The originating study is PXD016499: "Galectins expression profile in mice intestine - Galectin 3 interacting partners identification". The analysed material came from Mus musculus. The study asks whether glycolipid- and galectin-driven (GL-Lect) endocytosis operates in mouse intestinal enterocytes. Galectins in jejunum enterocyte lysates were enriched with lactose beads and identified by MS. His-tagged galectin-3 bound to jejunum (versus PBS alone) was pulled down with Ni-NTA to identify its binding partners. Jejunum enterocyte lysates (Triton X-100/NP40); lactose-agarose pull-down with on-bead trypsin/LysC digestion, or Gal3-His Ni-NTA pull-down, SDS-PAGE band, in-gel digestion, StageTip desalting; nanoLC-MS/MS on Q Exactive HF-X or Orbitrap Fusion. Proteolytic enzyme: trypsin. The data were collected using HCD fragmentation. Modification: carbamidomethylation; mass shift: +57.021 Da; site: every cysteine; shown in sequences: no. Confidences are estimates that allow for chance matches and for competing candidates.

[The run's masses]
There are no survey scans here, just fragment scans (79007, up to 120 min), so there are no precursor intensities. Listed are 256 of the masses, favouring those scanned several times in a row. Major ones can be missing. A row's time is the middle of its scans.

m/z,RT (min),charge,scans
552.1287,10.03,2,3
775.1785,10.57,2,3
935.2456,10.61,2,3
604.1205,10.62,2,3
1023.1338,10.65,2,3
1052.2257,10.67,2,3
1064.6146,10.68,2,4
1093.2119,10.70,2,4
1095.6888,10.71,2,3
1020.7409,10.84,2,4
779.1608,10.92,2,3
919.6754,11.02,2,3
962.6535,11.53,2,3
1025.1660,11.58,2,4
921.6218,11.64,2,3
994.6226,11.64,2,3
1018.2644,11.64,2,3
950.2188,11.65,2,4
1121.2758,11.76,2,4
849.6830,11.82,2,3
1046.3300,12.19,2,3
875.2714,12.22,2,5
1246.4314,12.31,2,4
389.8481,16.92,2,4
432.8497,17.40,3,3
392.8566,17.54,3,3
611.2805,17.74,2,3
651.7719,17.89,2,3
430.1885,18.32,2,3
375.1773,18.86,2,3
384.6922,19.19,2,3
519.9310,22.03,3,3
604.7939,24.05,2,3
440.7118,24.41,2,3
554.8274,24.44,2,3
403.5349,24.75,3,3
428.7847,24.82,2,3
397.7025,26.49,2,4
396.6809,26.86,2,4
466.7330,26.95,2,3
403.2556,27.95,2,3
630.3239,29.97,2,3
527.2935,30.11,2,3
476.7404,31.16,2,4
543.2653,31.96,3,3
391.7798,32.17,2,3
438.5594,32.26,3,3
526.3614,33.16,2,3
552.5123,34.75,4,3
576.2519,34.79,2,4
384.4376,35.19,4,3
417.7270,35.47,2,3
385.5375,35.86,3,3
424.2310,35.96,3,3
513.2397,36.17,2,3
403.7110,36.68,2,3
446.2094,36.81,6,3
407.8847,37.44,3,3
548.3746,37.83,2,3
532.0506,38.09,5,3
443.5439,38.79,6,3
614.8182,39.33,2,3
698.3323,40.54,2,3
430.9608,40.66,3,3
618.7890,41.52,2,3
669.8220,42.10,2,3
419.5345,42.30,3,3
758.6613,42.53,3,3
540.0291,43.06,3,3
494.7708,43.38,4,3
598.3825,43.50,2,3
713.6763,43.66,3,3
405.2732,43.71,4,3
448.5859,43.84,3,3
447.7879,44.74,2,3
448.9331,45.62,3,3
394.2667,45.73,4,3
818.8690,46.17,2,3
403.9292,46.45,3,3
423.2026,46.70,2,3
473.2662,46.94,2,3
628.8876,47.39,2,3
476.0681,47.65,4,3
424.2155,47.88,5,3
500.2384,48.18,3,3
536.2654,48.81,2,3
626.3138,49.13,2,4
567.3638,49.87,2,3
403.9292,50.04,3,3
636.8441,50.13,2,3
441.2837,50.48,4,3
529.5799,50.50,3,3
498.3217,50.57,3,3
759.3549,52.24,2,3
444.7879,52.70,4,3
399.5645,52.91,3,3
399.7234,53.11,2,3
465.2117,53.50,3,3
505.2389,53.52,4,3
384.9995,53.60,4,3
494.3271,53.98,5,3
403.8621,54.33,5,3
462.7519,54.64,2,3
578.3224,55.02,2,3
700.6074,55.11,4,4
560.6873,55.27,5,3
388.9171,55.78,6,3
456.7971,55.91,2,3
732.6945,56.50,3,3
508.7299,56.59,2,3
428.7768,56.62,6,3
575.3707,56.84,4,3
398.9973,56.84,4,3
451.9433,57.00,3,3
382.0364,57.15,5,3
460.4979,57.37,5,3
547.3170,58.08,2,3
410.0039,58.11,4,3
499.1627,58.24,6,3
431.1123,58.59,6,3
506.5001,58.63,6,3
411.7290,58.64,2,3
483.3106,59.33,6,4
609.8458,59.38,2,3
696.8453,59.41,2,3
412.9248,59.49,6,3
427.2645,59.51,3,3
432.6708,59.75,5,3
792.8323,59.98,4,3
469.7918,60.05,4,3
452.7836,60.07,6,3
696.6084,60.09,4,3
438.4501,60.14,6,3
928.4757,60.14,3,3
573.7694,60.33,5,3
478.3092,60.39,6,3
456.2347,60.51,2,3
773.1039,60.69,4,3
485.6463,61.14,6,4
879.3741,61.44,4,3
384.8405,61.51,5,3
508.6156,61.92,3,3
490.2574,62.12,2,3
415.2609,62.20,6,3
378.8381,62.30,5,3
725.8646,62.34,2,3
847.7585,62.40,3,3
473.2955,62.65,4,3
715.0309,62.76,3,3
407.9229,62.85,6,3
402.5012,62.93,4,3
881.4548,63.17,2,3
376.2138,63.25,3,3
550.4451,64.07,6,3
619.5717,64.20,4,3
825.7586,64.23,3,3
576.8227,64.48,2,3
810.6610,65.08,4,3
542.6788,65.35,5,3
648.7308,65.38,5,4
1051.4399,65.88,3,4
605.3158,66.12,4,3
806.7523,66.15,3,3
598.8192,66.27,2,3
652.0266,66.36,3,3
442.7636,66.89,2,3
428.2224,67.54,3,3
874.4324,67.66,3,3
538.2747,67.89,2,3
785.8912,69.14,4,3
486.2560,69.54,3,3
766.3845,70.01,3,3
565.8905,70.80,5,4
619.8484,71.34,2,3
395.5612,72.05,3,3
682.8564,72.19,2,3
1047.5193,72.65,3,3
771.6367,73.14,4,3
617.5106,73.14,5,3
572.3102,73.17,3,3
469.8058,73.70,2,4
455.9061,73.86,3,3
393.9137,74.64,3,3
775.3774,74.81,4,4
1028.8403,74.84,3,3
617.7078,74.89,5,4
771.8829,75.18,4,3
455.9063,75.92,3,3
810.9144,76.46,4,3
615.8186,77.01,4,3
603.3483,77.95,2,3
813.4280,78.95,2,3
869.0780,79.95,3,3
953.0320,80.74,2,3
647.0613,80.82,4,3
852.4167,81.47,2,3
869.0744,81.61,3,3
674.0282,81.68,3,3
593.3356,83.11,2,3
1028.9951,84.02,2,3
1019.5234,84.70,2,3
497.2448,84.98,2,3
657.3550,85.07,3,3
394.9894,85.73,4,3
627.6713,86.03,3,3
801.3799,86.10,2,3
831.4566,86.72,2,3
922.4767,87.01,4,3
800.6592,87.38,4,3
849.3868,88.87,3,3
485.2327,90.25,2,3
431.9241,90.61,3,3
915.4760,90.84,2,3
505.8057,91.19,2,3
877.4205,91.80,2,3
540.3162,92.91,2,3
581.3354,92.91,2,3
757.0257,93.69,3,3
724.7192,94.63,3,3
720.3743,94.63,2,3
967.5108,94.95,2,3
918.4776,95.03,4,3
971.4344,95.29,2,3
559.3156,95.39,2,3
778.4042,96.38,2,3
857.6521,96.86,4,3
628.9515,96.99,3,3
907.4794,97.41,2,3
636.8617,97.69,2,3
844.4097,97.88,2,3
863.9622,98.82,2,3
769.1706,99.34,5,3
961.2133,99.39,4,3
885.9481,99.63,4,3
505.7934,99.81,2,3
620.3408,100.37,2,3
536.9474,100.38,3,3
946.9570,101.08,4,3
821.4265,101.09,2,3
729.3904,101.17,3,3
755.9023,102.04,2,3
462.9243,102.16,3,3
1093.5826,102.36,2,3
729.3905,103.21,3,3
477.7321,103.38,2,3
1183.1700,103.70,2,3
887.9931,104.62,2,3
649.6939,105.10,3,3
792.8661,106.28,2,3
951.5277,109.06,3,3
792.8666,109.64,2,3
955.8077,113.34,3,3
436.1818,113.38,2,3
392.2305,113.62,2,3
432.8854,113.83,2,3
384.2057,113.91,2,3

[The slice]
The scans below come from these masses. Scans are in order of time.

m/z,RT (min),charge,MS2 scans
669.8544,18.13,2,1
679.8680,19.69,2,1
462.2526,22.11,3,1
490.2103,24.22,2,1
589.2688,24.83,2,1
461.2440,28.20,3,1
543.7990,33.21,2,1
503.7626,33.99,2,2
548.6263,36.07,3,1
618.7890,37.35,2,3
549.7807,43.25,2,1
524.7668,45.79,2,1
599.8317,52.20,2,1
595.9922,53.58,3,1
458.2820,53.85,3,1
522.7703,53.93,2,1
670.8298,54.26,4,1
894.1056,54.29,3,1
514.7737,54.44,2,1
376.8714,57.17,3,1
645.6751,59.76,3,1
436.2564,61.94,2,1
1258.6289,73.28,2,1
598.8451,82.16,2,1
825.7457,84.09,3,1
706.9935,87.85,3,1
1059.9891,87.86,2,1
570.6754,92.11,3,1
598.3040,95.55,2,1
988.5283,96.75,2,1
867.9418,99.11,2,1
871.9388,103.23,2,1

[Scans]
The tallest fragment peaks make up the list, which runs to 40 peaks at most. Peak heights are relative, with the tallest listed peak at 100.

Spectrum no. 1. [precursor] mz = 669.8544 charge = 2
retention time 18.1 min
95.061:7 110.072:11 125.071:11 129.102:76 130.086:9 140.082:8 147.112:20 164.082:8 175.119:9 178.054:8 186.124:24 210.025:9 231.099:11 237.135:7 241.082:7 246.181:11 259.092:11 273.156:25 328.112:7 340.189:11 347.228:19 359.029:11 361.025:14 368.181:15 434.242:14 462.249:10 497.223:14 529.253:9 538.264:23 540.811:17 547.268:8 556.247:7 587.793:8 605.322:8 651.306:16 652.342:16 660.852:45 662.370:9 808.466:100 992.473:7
Fragment annotation: 808.466: y8, 129.102: y1-H2O, 660.852: parent-H2O²⁺, 273.156: int(SGK), 186.124: int(GK), 538.264: b11-H2O²⁺, 147.112: y1, 347.228: y3, 540.811: y11²⁺, 259.092: b2, 110.072: imm. H, 231.099: a2, 246.181: y2, 130.086: y1-NH3, 547.268: b11²⁺, 587.793: b12-H2O²⁺, 241.082: b2-H2O, 992.473: b10, 328.112: b3-H2O, 237.135: int(HV)
Best match: EESGKPGAHVTVK
Probability correct: 99%

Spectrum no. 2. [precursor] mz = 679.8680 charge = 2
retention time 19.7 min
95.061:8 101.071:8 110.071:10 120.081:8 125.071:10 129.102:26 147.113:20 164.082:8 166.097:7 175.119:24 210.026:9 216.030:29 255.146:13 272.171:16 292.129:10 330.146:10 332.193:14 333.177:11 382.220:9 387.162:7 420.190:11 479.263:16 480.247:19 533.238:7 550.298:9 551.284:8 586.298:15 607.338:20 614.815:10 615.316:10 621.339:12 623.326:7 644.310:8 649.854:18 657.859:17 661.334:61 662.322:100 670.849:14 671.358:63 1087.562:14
Fragment annotation: 671.358: parent-NH3²⁺, 175.119: y1, 607.338: y5, 272.171: y2, 586.298: y10-NH3²⁺, 1087.562: b10, 255.146: y2-NH3, 615.316: y11-NH3²⁺+i, 110.071: imm. H, 614.815: y11-NH3²⁺, 382.220: y6²⁺, 101.071: imm. Q, 623.326: y11²⁺
Best match: LGPAQERPTHPR
Probability correct: 90%

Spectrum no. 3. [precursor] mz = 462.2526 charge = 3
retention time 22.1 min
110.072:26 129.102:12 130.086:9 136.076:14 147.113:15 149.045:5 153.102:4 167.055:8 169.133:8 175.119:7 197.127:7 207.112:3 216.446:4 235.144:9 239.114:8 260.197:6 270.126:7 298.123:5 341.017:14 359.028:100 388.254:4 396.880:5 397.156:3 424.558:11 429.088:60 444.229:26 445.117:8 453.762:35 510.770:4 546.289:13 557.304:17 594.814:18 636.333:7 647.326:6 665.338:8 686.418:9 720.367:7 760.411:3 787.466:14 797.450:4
Fragment annotation: nothing assigned
Best match: none found

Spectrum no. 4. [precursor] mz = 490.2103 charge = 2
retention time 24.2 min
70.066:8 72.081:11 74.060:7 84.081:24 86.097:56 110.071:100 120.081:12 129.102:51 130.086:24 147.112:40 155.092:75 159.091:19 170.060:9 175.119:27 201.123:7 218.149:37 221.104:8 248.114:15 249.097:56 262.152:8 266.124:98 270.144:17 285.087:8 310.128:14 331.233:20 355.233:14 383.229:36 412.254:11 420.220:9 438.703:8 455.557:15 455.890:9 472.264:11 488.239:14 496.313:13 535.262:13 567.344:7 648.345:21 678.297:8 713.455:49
Fragment annotation: 175.119: y1, 159.091: imm. W, 420.220: y4, 678.297: y6, 262.152: y2
Best match: WDEEASSR
Probability correct: 90%
Another precursor seems to contribute: HQPTAIIAK, 2+, precursor 489.79. Ions: 147.112: y1, 218.149: y2, 266.124: b2, 331.233: y3, 535.262: b5, 648.345: b6, 713.455: y7

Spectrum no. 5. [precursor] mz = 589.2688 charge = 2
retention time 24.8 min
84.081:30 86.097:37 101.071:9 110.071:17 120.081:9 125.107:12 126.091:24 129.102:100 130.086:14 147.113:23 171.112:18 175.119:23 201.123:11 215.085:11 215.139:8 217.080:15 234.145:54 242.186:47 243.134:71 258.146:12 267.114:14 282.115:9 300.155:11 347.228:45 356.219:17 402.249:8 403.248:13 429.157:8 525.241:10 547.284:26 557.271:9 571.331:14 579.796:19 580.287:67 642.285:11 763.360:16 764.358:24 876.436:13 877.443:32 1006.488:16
Fragment annotation: 129.102: y1-H2O, 86.097: imm. L/I, 84.081: imm. K-NH3, 147.113: y1, 110.071: imm. H, 267.114: a2, 130.086: y1-NH3, 258.146: y2-H2O, 642.285: y5, 120.081: imm. F, 557.271: parent-CH4SO²⁺, 101.071: imm. Q
Best match: M[Oxidation]FQLHNDEK
Probability correct: 90%

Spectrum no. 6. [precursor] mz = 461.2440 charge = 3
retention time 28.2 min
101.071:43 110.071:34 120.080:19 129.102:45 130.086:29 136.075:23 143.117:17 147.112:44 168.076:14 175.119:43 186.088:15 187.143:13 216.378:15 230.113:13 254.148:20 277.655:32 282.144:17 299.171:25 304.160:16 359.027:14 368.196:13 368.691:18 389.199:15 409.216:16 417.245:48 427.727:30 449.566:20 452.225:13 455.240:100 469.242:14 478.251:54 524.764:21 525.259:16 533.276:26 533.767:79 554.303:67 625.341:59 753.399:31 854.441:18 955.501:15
Fragment annotation: 455.240: parent-H2O³⁺, 533.767: y9-NH3²⁺, 554.303: y4, 625.341: y5, 478.251: y8²⁺, 417.245: y3, 175.119: y1, 101.071: a1, 110.071: imm. H, 277.655: y4²⁺, 753.399: y6, 427.727: y7²⁺, 533.276: y9-H2O²⁺, 299.171: b3, 854.441: y7, 368.691: y6-NH3²⁺, 282.144: b3-NH3, 304.160: y2, 409.216: b4-H2O, 955.501: y8, 186.088: b2, 168.076: b2-H2O, 469.242: y8-H2O²⁺, 368.196: y6-H2O²⁺, 230.113: int(QT)
Best match: QGLQTTQAHLER
Probability correct: 99%

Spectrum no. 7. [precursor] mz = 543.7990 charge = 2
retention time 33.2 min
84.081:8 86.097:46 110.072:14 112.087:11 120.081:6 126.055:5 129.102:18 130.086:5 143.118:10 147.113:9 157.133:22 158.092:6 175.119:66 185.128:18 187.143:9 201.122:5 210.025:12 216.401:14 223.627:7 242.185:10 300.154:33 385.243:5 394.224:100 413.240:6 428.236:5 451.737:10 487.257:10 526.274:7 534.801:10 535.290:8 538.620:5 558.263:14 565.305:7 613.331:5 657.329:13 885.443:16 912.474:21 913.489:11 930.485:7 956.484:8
Fragment annotation: 394.224: y6²⁺, 175.119: y1, 86.097: imm. L/I, 300.154: b3, 157.133: a2, 912.474: b8, 185.128: b2, 885.443: y7-NH3, 558.263: y4-NH3, 657.329: y5-NH3, 112.087: imm. R-NH3, 451.737: y7²⁺, 487.257: y8²⁺, 535.290: parent-NH3²⁺, 956.484: y8-NH3, 413.240: b4, 158.092: y1-NH3, 428.236: y3-H2O, 385.243: a4
Best match: LADLVERDR
Probability correct: 99%

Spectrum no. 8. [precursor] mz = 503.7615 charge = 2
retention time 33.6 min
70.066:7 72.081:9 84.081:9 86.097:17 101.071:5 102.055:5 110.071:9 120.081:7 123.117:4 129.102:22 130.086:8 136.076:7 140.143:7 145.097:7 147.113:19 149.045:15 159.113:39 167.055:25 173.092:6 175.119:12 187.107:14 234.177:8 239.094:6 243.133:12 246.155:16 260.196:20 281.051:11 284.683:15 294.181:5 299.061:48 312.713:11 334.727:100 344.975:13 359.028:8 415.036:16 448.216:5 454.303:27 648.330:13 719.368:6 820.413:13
Fragment annotation: 159.113: a2, 86.097: imm. L/I, 246.155: y2, 187.107: b2, 648.330: y6, 820.413: y8, 175.119: y1, 72.081: imm. V, 719.368: y7, 448.216: y4
Best match: SVTASLSDAR
Probability correct: 99%

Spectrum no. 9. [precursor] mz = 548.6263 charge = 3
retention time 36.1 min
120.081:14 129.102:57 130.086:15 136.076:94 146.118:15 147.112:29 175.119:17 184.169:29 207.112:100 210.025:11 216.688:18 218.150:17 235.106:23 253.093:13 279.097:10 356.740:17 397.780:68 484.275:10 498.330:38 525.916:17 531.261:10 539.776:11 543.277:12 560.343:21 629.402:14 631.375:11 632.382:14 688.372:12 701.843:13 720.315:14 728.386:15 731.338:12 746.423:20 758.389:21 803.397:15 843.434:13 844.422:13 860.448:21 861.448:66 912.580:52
Fragment annotation: 129.102: y1-H2O, 147.112: y1, 758.389: y12²⁺, 728.386: b6, 803.397: y6, 130.086: y1-NH3, 701.843: y11²⁺, 543.277: b9²⁺, 688.372: y5
Best match: KLEELDLDEQQRK
Probability correct: 90%

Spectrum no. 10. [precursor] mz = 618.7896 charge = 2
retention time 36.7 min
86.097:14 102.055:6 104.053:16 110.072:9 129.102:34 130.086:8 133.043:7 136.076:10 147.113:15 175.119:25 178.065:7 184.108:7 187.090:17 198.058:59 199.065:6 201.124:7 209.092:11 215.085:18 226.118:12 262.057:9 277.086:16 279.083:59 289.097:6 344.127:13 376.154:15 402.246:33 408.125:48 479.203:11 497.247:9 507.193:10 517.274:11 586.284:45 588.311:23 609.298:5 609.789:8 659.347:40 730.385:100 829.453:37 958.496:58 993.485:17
Fragment annotation: 730.385: y7, 279.083: b2, 958.496: y9, 408.125: b3, 659.347: y6, 829.453: y8, 402.246: y3, 175.119: y1, 588.311: y5, 215.085: b2-CH4SO, 277.086: int(M[Oxidation]E), 104.053: imm. M, 376.154: int(M[Oxidation]EV), 344.127: b3-CH4SO, 517.274: y4, 479.203: a4, 507.193: b4, 609.789: parent-H2O²⁺, 102.055: imm. E
Best match: MM[Oxidation]EVAAADVQR
Probability correct: 70%
Other possibilities: M[Oxidation]MEVAAADVQR, probability 25%

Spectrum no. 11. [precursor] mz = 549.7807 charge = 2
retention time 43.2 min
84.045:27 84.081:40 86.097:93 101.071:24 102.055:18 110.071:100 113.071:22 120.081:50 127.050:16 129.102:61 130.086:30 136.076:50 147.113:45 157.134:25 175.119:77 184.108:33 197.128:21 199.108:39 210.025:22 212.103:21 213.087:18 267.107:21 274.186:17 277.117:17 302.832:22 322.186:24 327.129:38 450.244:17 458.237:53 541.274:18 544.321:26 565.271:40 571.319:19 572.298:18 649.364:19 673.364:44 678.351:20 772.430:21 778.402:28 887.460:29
Fragment annotation: 86.097: imm. L/I, 175.119: y1, 673.364: y5, 327.129: b3, 184.108: a2, 887.460: y7, 84.045: imm. E-H2O, 544.321: y4, 101.071: imm. Q, 113.071: a1, 772.430: y6, 212.103: b2, 541.274: parent-NH3²⁺, 102.055: imm. E
Best match: [Delta:H(2)C(2)]-NADVELQQR
Probability correct: 80%
Other possibilities: other, probability 20%

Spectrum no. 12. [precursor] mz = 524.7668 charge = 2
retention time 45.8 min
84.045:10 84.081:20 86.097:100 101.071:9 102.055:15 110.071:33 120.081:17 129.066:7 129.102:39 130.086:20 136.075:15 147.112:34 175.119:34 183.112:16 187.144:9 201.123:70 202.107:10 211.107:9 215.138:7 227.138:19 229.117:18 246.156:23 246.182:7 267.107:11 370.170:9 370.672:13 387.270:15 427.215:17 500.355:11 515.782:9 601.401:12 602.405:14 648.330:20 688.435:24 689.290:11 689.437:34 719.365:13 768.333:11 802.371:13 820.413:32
Compared with scan 8, this peptide measures about 42.01 Da heavier. The peaks in common include scan 8's y1, y2, y6, y7 and y8. Moved by the same mass: scan 8's b2 to 229.117.
Fragment annotation: 86.097: imm. L/I, 201.123: a2, 175.119: y1, 820.413: y8, 246.156: y2, 648.330: y6, 229.117: b2, 102.055: a1, 719.365: y7, 211.107: b2-H2O
Best match: [Acetyl]-SVTASLSDAR
Probability correct: 80%
Other possibilities: other, probability 20%

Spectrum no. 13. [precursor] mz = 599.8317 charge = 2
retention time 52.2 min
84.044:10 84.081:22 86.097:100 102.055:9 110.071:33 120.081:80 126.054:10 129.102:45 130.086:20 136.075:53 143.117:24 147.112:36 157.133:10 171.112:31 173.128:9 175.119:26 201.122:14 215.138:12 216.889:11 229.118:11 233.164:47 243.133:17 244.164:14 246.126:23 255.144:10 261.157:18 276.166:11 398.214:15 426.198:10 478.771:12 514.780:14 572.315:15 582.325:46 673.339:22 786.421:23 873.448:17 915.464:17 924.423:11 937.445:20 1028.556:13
Fragment annotation: 86.097: imm. L/I, 120.081: imm. F, 129.102: y1-H2O, 147.112: y1, 110.071: imm. H, 171.112: b2, 143.117: a2, 786.421: y6, 84.081: imm. K-NH3, 673.339: y5, 130.086: y1-NH3, 261.157: y2, 915.464: y7, 243.133: int(LE), 398.214: y3, 514.780: y8²⁺, 1028.556: y8, 215.138: int(LE-CO), 84.044: imm. E-H2O, 102.055: imm. E
Best match: VALEIFQHNK
Probability correct: 99%

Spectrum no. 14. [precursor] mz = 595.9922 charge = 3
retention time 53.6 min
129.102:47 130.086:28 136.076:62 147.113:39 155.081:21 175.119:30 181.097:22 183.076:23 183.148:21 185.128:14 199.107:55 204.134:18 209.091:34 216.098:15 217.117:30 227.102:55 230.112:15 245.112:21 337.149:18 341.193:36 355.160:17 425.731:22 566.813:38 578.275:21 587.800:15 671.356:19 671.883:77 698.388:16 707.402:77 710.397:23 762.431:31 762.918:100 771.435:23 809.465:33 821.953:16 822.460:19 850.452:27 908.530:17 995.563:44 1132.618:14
Fragment annotation: 762.918: y14-NH3²⁺, 671.883: y12²⁺, 707.402: y13²⁺, 227.102: b2-H2O, 129.102: y1-H2O, 995.563: y9, 147.113: y1, 566.813: y10²⁺, 341.193: y3, 809.465: y7, 762.431: y14-H2O²⁺, 217.117: a2, 130.086: y1-NH3, 710.397: y6, 771.435: y14²⁺, 245.112: b2, 822.460: y15²⁺+i, 204.134: y2, 355.160: b3-H2O, 908.530: y8, 821.953: y15²⁺, 230.112: int(TQ), 1132.618: y10
Best match: [Acetyl]-TTQAPLHSVVQQLHGK
Probability correct: 85%
Other possibilities: other, probability 15%

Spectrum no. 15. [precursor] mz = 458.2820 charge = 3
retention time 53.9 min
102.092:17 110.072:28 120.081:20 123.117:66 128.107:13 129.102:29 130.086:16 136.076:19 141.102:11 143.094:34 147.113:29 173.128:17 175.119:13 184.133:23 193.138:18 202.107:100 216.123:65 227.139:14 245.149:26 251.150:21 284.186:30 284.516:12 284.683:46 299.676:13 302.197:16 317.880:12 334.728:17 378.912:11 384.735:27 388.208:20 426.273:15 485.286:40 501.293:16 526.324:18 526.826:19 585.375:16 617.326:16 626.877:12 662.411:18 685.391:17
Fragment annotation: 129.102: y1-H2O, 147.113: y1, 110.072: imm. H, 251.150: b2, 388.208: b3, 662.411: y6, 501.293: b4, 130.086: y1-NH3, 299.676: b5²⁺
Best match: LHHLPLSLTTLK
Probability correct: 99%

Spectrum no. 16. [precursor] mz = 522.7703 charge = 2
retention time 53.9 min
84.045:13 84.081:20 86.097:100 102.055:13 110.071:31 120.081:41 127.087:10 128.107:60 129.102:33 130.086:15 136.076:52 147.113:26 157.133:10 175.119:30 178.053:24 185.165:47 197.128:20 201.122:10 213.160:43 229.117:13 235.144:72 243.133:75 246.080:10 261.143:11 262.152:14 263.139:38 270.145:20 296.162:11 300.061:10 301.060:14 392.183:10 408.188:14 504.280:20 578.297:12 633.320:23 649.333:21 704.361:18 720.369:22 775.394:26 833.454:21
Fragment annotation: 86.097: imm. L/I, 128.107: a1, 175.119: y1, 775.394: y7, 633.320: y5, 504.280: y4, 270.145: b2, 704.361: y6, 262.152: y2, 84.045: imm. E-H2O, 102.055: imm. E
Best match: [Acetyl]-INAAEIESR
Probability correct: 80%
Other possibilities: other, probability 20%

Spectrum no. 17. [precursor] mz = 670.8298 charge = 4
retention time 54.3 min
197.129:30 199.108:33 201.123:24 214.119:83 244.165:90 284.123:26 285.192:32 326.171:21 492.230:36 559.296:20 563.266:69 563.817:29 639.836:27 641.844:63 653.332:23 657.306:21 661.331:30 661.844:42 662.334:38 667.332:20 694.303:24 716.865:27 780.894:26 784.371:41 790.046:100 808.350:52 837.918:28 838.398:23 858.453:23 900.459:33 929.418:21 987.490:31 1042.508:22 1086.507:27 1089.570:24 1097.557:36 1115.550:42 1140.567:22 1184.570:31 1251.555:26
Fragment annotation: 790.046: y20³⁺, 214.119: b3, 563.266: y5, 808.350: y7, 492.230: y4, 1184.570: y20²⁺, 1086.507: y18²⁺, 1251.555: y11, 694.303: y6, 326.171: int(PVE)
Best match: AAAVPVEFKEHHLSEVQNMASEEK
Probability correct: 90%

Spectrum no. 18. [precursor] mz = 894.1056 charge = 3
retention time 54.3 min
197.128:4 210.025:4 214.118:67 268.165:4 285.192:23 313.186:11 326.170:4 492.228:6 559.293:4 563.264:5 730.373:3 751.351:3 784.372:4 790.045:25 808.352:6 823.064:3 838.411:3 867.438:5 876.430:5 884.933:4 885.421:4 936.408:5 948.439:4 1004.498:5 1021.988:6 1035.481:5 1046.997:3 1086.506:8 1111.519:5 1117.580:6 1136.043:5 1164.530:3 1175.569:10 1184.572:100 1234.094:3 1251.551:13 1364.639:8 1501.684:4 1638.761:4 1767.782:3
The same neutral mass as scan 17, at another charge and at about the same time. The peaks in common include scan 17's b3, y4, y5, y7, y11, y18²⁺ and y20²⁺.
Fragment annotation: 1184.572: y20²⁺, 214.118: b3, 285.192: a4, 1251.551: y11, 313.186: b4, 1175.569: y20-H2O²⁺, 1086.506: y18²⁺, 1364.639: y12, 1021.988: y17²⁺, 492.228: y4, 808.352: y7, 1035.481: y9, 936.408: y8, 1136.043: y19²⁺, 563.264: y5, 326.170: int(PVE), 197.128: int(VP), 1501.684: y13, 1638.761: y14, 948.439: y16²⁺, 268.165: int(AVP), 730.373: int(PVEFKE), 823.064: y21³⁺, 1164.530: y10, 751.351: y13²⁺, 1234.094: y21²⁺, 1767.782: y15
Best match: AAAVPVEFKEHHLSEVQNMASEEK
Probability correct: 99%

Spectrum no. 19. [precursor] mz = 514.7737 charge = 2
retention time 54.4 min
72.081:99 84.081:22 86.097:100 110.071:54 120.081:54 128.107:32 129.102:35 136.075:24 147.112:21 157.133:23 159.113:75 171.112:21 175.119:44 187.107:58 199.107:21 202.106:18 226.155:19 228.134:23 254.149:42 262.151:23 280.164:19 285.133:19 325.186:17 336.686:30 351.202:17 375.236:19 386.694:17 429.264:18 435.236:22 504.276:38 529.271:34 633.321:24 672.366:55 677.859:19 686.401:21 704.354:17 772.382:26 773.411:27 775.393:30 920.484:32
Fragment annotation: 86.097: imm. L/I, 175.119: y1, 254.149: b2, 504.276: y4, 775.393: y7, 633.321: y5, 262.151: y2, 226.155: a2, 704.354: y6, 325.186: b3
Best match: [Delta:H(2)C(2)]-INAAEIESR
Probability correct: 85%
Other possibilities: other, probability 15%

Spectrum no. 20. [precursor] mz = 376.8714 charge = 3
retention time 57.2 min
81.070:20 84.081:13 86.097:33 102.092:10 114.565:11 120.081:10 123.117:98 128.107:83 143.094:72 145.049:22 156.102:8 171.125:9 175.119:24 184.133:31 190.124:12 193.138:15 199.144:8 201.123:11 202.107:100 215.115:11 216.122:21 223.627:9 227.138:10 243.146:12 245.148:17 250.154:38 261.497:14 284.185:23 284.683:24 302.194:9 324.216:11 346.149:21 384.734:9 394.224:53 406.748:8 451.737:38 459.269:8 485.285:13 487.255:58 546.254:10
Relative to scan 7, this peptide measures about 42.01 Da heavier. Shared peaks include scan 7's y1, y6²⁺, y7²⁺ and y8²⁺. Shifted by that mass: that scan's b2 to 227.138.
Fragment annotation: 128.107: a1, 487.255: y8²⁺, 394.224: y6²⁺, 451.737: y7²⁺, 86.097: imm. L/I, 175.119: y1, 215.115: y3-NH3²⁺, 227.138: b2, 223.627: y3²⁺, 156.102: b1, 199.144: a2
Best match: [Acetyl]-LADLVERDR
Probability correct: 75%
Other possibilities: other, probability 25%

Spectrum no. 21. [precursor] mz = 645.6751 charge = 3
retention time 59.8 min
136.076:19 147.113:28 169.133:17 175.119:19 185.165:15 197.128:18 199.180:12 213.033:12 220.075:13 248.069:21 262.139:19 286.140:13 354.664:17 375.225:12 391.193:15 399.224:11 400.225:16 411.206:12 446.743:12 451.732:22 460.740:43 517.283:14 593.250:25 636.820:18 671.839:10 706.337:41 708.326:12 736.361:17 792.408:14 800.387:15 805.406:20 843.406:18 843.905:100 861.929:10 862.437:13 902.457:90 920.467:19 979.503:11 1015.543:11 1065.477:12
Fragment annotation: 902.457: y8, 460.740: b8²⁺, 706.337: y6, 593.250: y5, 451.732: y8²⁺, 805.406: y7, 175.119: y1, 920.467: b8, 197.128: int(PV), 169.133: int(PV-CO), 391.193: y3, 185.165: a2, 517.283: b9²⁺, 792.408: b7, 862.437: y15²⁺+i, 1015.543: y9, 861.929: y15²⁺
Best match: VLHSFHAQLPVLSDSER
Probability correct: 99%

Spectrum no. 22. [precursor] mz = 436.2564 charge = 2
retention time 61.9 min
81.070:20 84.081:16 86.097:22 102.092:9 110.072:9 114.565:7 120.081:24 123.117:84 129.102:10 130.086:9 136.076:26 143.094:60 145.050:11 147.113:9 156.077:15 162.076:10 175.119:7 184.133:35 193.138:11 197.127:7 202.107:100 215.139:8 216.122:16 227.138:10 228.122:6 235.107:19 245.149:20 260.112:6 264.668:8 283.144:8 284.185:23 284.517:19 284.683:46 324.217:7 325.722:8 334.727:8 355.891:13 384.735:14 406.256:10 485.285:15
Fragment annotation: 120.081: imm. F, 86.097: imm. L/I, 235.107: a2, 84.081: imm. K-NH3, 129.102: y1-H2O, 130.086: y1-NH3, 110.072: imm. H, 147.113: y1
Best match: DFVHLLK
Probability correct: 60%
Other possibilities: other, probability 40%

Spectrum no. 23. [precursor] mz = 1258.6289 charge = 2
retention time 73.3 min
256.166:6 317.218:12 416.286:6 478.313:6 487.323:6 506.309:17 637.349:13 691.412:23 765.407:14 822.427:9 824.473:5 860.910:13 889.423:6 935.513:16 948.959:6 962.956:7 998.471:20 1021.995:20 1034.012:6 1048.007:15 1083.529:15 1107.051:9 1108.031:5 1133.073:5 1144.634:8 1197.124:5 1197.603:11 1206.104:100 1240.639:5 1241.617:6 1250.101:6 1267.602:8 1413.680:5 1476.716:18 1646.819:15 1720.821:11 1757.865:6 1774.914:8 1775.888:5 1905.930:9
Fragment annotation: nothing assigned
Best match: unidentified

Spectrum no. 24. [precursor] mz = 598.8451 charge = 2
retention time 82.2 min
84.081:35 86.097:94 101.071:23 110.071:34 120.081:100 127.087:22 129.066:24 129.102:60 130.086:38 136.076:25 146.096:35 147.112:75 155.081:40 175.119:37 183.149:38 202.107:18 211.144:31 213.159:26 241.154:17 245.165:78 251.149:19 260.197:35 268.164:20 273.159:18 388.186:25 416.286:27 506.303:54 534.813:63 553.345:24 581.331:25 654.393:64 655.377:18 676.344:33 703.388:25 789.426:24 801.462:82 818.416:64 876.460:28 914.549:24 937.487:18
Fragment annotation: 120.081: imm. F, 86.097: imm. L/I, 801.462: y7, 147.112: y1, 654.393: y6, 534.813: y10²⁺, 129.102: y1-H2O, 506.303: y9²⁺, 155.081: int(GP), 130.086: y1-NH3, 183.149: int(PL-CO), 84.081: imm. K-NH3, 260.197: y2, 110.071: imm. H, 211.144: int(PL), 416.286: y4, 213.159: int(VI), 129.066: b2, 914.549: y8, 553.345: y5, 101.071: a2, 127.087: int(GP-CO), 268.164: int(GPL), 937.487: b10
Best match: GAGPLFTHGVIK
Probability correct: 99%

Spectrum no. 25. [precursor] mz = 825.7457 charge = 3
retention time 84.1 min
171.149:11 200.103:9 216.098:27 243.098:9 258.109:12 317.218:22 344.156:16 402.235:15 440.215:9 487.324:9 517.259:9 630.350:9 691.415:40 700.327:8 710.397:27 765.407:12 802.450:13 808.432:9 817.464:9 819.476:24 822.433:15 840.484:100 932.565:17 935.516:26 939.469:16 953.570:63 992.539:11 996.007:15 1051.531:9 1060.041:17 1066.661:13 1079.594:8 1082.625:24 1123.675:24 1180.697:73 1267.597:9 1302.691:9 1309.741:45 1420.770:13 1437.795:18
Fragment annotation: 691.415: y7, 935.516: b9, 819.476: y8, 317.218: y3, 932.565: y9, 822.433: b8, 802.450: y8-NH3, 765.407: b7, 171.149: a2, 992.539: b10, 1267.597: b12, 487.324: y5, 1079.594: y10
Best match: VVGIHMQGIGCDEM[Oxidation]LQGFAVAVK
Probability correct: 99%

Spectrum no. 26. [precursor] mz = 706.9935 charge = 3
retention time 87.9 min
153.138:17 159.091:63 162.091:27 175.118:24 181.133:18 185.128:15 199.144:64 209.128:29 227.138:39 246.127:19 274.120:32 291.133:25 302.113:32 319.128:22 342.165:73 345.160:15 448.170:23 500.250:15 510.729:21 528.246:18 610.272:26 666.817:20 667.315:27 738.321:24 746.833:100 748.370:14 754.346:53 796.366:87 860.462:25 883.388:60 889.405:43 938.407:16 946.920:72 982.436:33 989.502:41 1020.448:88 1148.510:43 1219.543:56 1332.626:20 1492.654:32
Fragment annotation: 746.833: y12²⁺, 1020.448: y8, 796.366: y13²⁺, 342.165: b3, 946.920: y15²⁺, 199.144: a2, 159.091: imm. W, 883.388: y7, 1219.543: y10, 754.346: y6, 1148.510: y9, 889.405: y14²⁺, 227.138: b2, 982.436: y16²⁺, 274.120: int(CL), 302.113: int(DW), 1492.654: y12, 209.128: b2-H2O, 667.315: y5, 610.272: y10²⁺, 175.118: y1, 738.321: y12-NH3²⁺, 510.729: y8²⁺, 666.817: y11²⁺, 1332.626: y11, 246.127: int(CL-CO), 528.246: b4, 938.407: y15-NH3²⁺, 345.160: int(CLA), 500.250: a4, 185.128: int(LA)
Best match: [Acetyl]-LADWVCLAQHESNYNTR
Probability correct: 60%
Other possibilities: other, probability 40%

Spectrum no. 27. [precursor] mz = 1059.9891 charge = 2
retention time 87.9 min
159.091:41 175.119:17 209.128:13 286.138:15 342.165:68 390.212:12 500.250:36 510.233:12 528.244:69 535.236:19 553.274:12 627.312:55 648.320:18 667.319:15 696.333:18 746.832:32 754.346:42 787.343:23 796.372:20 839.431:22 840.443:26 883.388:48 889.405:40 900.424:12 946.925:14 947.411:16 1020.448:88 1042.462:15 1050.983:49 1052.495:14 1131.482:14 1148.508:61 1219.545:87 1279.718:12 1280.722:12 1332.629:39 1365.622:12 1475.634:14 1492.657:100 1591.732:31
Fragment annotation: 1492.657: y12, 1020.448: y8, 1219.545: y10, 528.244: b4, 342.165: b3, 1148.508: y9, 627.312: b5, 1050.983: parent-H2O²⁺, 883.388: y7, 754.346: y6, 159.091: imm. W, 889.405: y14²⁺, 1332.629: y11, 500.250: a4, 746.832: y12²⁺, 1591.732: y13, 787.343: b6, 796.372: y13²⁺, 175.119: y1, 667.319: y5, 1475.634: y12-NH3, 1131.482: y9-NH3, 946.925: y15²⁺, 209.128: b2-H2O, 390.212: y3, 510.233: b4-H2O, 1365.622: b11, 553.274: y4, 900.424: b7
Best match: [Acetyl]-LADWVCLAQHESNYNTR
Probability correct: 85%
Other possibilities: other, probability 15%

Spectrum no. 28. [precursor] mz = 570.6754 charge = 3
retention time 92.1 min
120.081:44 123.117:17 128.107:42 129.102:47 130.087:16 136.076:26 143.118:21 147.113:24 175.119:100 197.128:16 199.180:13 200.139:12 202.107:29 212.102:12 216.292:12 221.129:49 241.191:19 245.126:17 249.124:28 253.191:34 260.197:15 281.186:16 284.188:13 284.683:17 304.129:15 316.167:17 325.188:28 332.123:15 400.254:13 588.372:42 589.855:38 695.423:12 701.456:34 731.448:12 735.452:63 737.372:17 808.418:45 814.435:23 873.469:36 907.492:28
Fragment annotation: 175.119: y1, 735.452: y7, 221.129: a2, 120.081: imm. F, 589.855: y11²⁺, 249.124: b2, 316.167: int(PFA), 731.448: y14²⁺
Best match: TFLGIPFAKPPVGPLR
Probability correct: 70%
Other possibilities: other, probability 30%

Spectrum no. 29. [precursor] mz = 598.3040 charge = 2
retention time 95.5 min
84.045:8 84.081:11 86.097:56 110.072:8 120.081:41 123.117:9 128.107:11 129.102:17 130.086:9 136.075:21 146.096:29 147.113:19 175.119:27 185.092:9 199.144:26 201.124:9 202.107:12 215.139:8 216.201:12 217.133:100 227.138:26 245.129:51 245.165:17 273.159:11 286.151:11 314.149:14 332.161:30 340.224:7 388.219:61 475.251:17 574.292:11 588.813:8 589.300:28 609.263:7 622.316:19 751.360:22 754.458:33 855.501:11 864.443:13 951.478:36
Fragment annotation: 217.133: a2, 388.219: y4, 86.097: imm. L/I, 245.129: b2, 120.081: imm. F, 951.478: y9, 332.161: b3, 146.096: a1, 589.300: parent-H2O²⁺, 751.360: y7, 147.113: y1, 622.316: y6, 129.102: y1-H2O, 475.251: y5, 314.149: b3-H2O, 864.443: y8, 574.292: b5, 273.159: y3-H2O, 84.081: imm. K-NH3, 130.086: y1-NH3, 185.092: int(SP), 201.124: int(SL), 84.045: imm. E-H2O
Best match: [Delta:H(2)C(2)]-FASLEFSPGSK
Probability correct: 75%
Other possibilities: other, probability 25%

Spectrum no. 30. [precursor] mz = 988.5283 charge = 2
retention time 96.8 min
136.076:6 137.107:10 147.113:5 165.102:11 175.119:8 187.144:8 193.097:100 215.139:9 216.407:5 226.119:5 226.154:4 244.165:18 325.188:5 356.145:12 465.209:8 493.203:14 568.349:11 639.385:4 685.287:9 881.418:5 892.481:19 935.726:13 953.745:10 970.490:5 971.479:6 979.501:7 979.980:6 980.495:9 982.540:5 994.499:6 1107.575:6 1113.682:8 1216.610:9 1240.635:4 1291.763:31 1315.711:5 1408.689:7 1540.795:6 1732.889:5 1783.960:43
Fragment annotation: nothing assigned
Best match: unknown

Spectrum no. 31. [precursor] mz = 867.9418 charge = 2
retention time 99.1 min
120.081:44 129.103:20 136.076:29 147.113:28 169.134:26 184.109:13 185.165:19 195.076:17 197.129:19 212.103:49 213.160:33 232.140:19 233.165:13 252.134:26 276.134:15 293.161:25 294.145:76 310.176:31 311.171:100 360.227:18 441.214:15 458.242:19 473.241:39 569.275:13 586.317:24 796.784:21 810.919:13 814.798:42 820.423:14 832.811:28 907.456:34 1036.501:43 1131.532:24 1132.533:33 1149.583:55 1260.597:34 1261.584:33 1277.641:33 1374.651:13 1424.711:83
Fragment annotation: 311.171: b3, 1424.711: y11, 294.145: b3-NH3, 1149.583: y9, 212.103: b2, 120.081: imm. F, 1036.501: y8, 473.241: y3, 907.456: y7, 1132.533: b10-NH3, 1277.641: y10, 310.176: y2, 136.076: imm. Y, 147.113: y1, 169.134: int(PV-CO), 293.161: b3-H2O, 129.103: y1-H2O, 197.129: int(PV), 458.242: b4, 195.076: b2-NH3, 276.134: int(FQ), 441.214: b4-NH3, 820.423: y6, 569.275: b5-NH3, 810.919: y13²⁺, 184.109: a2
Best match: NPVFQLESSFIYYK
Probability correct: 99%

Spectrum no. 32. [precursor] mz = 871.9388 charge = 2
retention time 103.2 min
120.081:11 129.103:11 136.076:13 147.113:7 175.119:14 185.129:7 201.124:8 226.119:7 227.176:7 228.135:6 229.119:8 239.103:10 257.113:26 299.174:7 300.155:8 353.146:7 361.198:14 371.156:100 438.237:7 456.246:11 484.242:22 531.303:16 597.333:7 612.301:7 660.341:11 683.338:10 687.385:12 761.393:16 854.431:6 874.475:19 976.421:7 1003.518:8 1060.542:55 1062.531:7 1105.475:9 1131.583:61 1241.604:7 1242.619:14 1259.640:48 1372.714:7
Fragment annotation: 371.156: b3, 1131.583: y10, 1060.542: y9, 1259.640: y11, 257.113: b2, 484.242: b4, 874.475: y7, 761.393: y6, 531.303: y4, 361.198: y2, 1242.619: y11-NH3, 175.119: y1, 456.246: a4, 660.341: y5, 683.338: b6, 239.103: b2-H2O, 1003.518: y8, 229.119: a2, 300.155: int(GEL), 1372.714: y12, 353.146: b3-H2O, 612.301: b5, 228.135: int(NI)
Best match: [Acetyl]-VDNIQAGELTEGIWR
Probability correct: 85%
Other possibilities: other, probability 15%

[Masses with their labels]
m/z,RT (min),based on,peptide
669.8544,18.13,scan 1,EESGKPGAHVTVK
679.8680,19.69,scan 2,LGPAQERPTHPR
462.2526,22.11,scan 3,unlabelled
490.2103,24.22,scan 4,WDEEASSR
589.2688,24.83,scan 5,M[Oxidation]FQLHNDEK
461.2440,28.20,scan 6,QGLQTTQAHLER
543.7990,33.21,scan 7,LADLVERDR
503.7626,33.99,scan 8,SVTASLSDAR
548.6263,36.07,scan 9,KLEELDLDEQQRK
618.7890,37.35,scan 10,MM[Oxidation]EVAAADVQR (site uncertain)
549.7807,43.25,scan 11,[Delta:H(2)C(2)]-NADVELQQR (uncertain)
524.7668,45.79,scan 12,[Acetyl]-SVTASLSDAR (uncertain)
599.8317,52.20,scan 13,VALEIFQHNK
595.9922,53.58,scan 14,[Acetyl]-TTQAPLHSVVQQLHGK
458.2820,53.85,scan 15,LHHLPLSLTTLK
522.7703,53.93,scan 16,[Acetyl]-INAAEIESR (uncertain)
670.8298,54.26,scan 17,AAAVPVEFKEHHLSEVQNMASEEK
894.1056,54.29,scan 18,AAAVPVEFKEHHLSEVQNMASEEK
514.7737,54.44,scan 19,[Delta:H(2)C(2)]-INAAEIESR
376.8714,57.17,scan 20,[Acetyl]-LADLVERDR (uncertain)
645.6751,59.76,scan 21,VLHSFHAQLPVLSDSER
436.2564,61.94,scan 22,DFVHLLK (uncertain)
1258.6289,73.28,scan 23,unlabelled
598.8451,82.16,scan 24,GAGPLFTHGVIK
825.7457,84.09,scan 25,VVGIHMQGIGCDEM[Oxidation]LQGFAVAVK
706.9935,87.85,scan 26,[Acetyl]-LADWVCLAQHESNYNTR (uncertain)
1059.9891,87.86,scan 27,[Acetyl]-LADWVCLAQHESNYNTR
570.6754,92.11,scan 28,TFLGIPFAKPPVGPLR (uncertain)
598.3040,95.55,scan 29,[Delta:H(2)C(2)]-FASLEFSPGSK (uncertain)
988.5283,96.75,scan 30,unlabelled
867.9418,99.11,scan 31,NPVFQLESSFIYYK
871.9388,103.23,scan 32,[Acetyl]-VDNIQAGELTEGIWR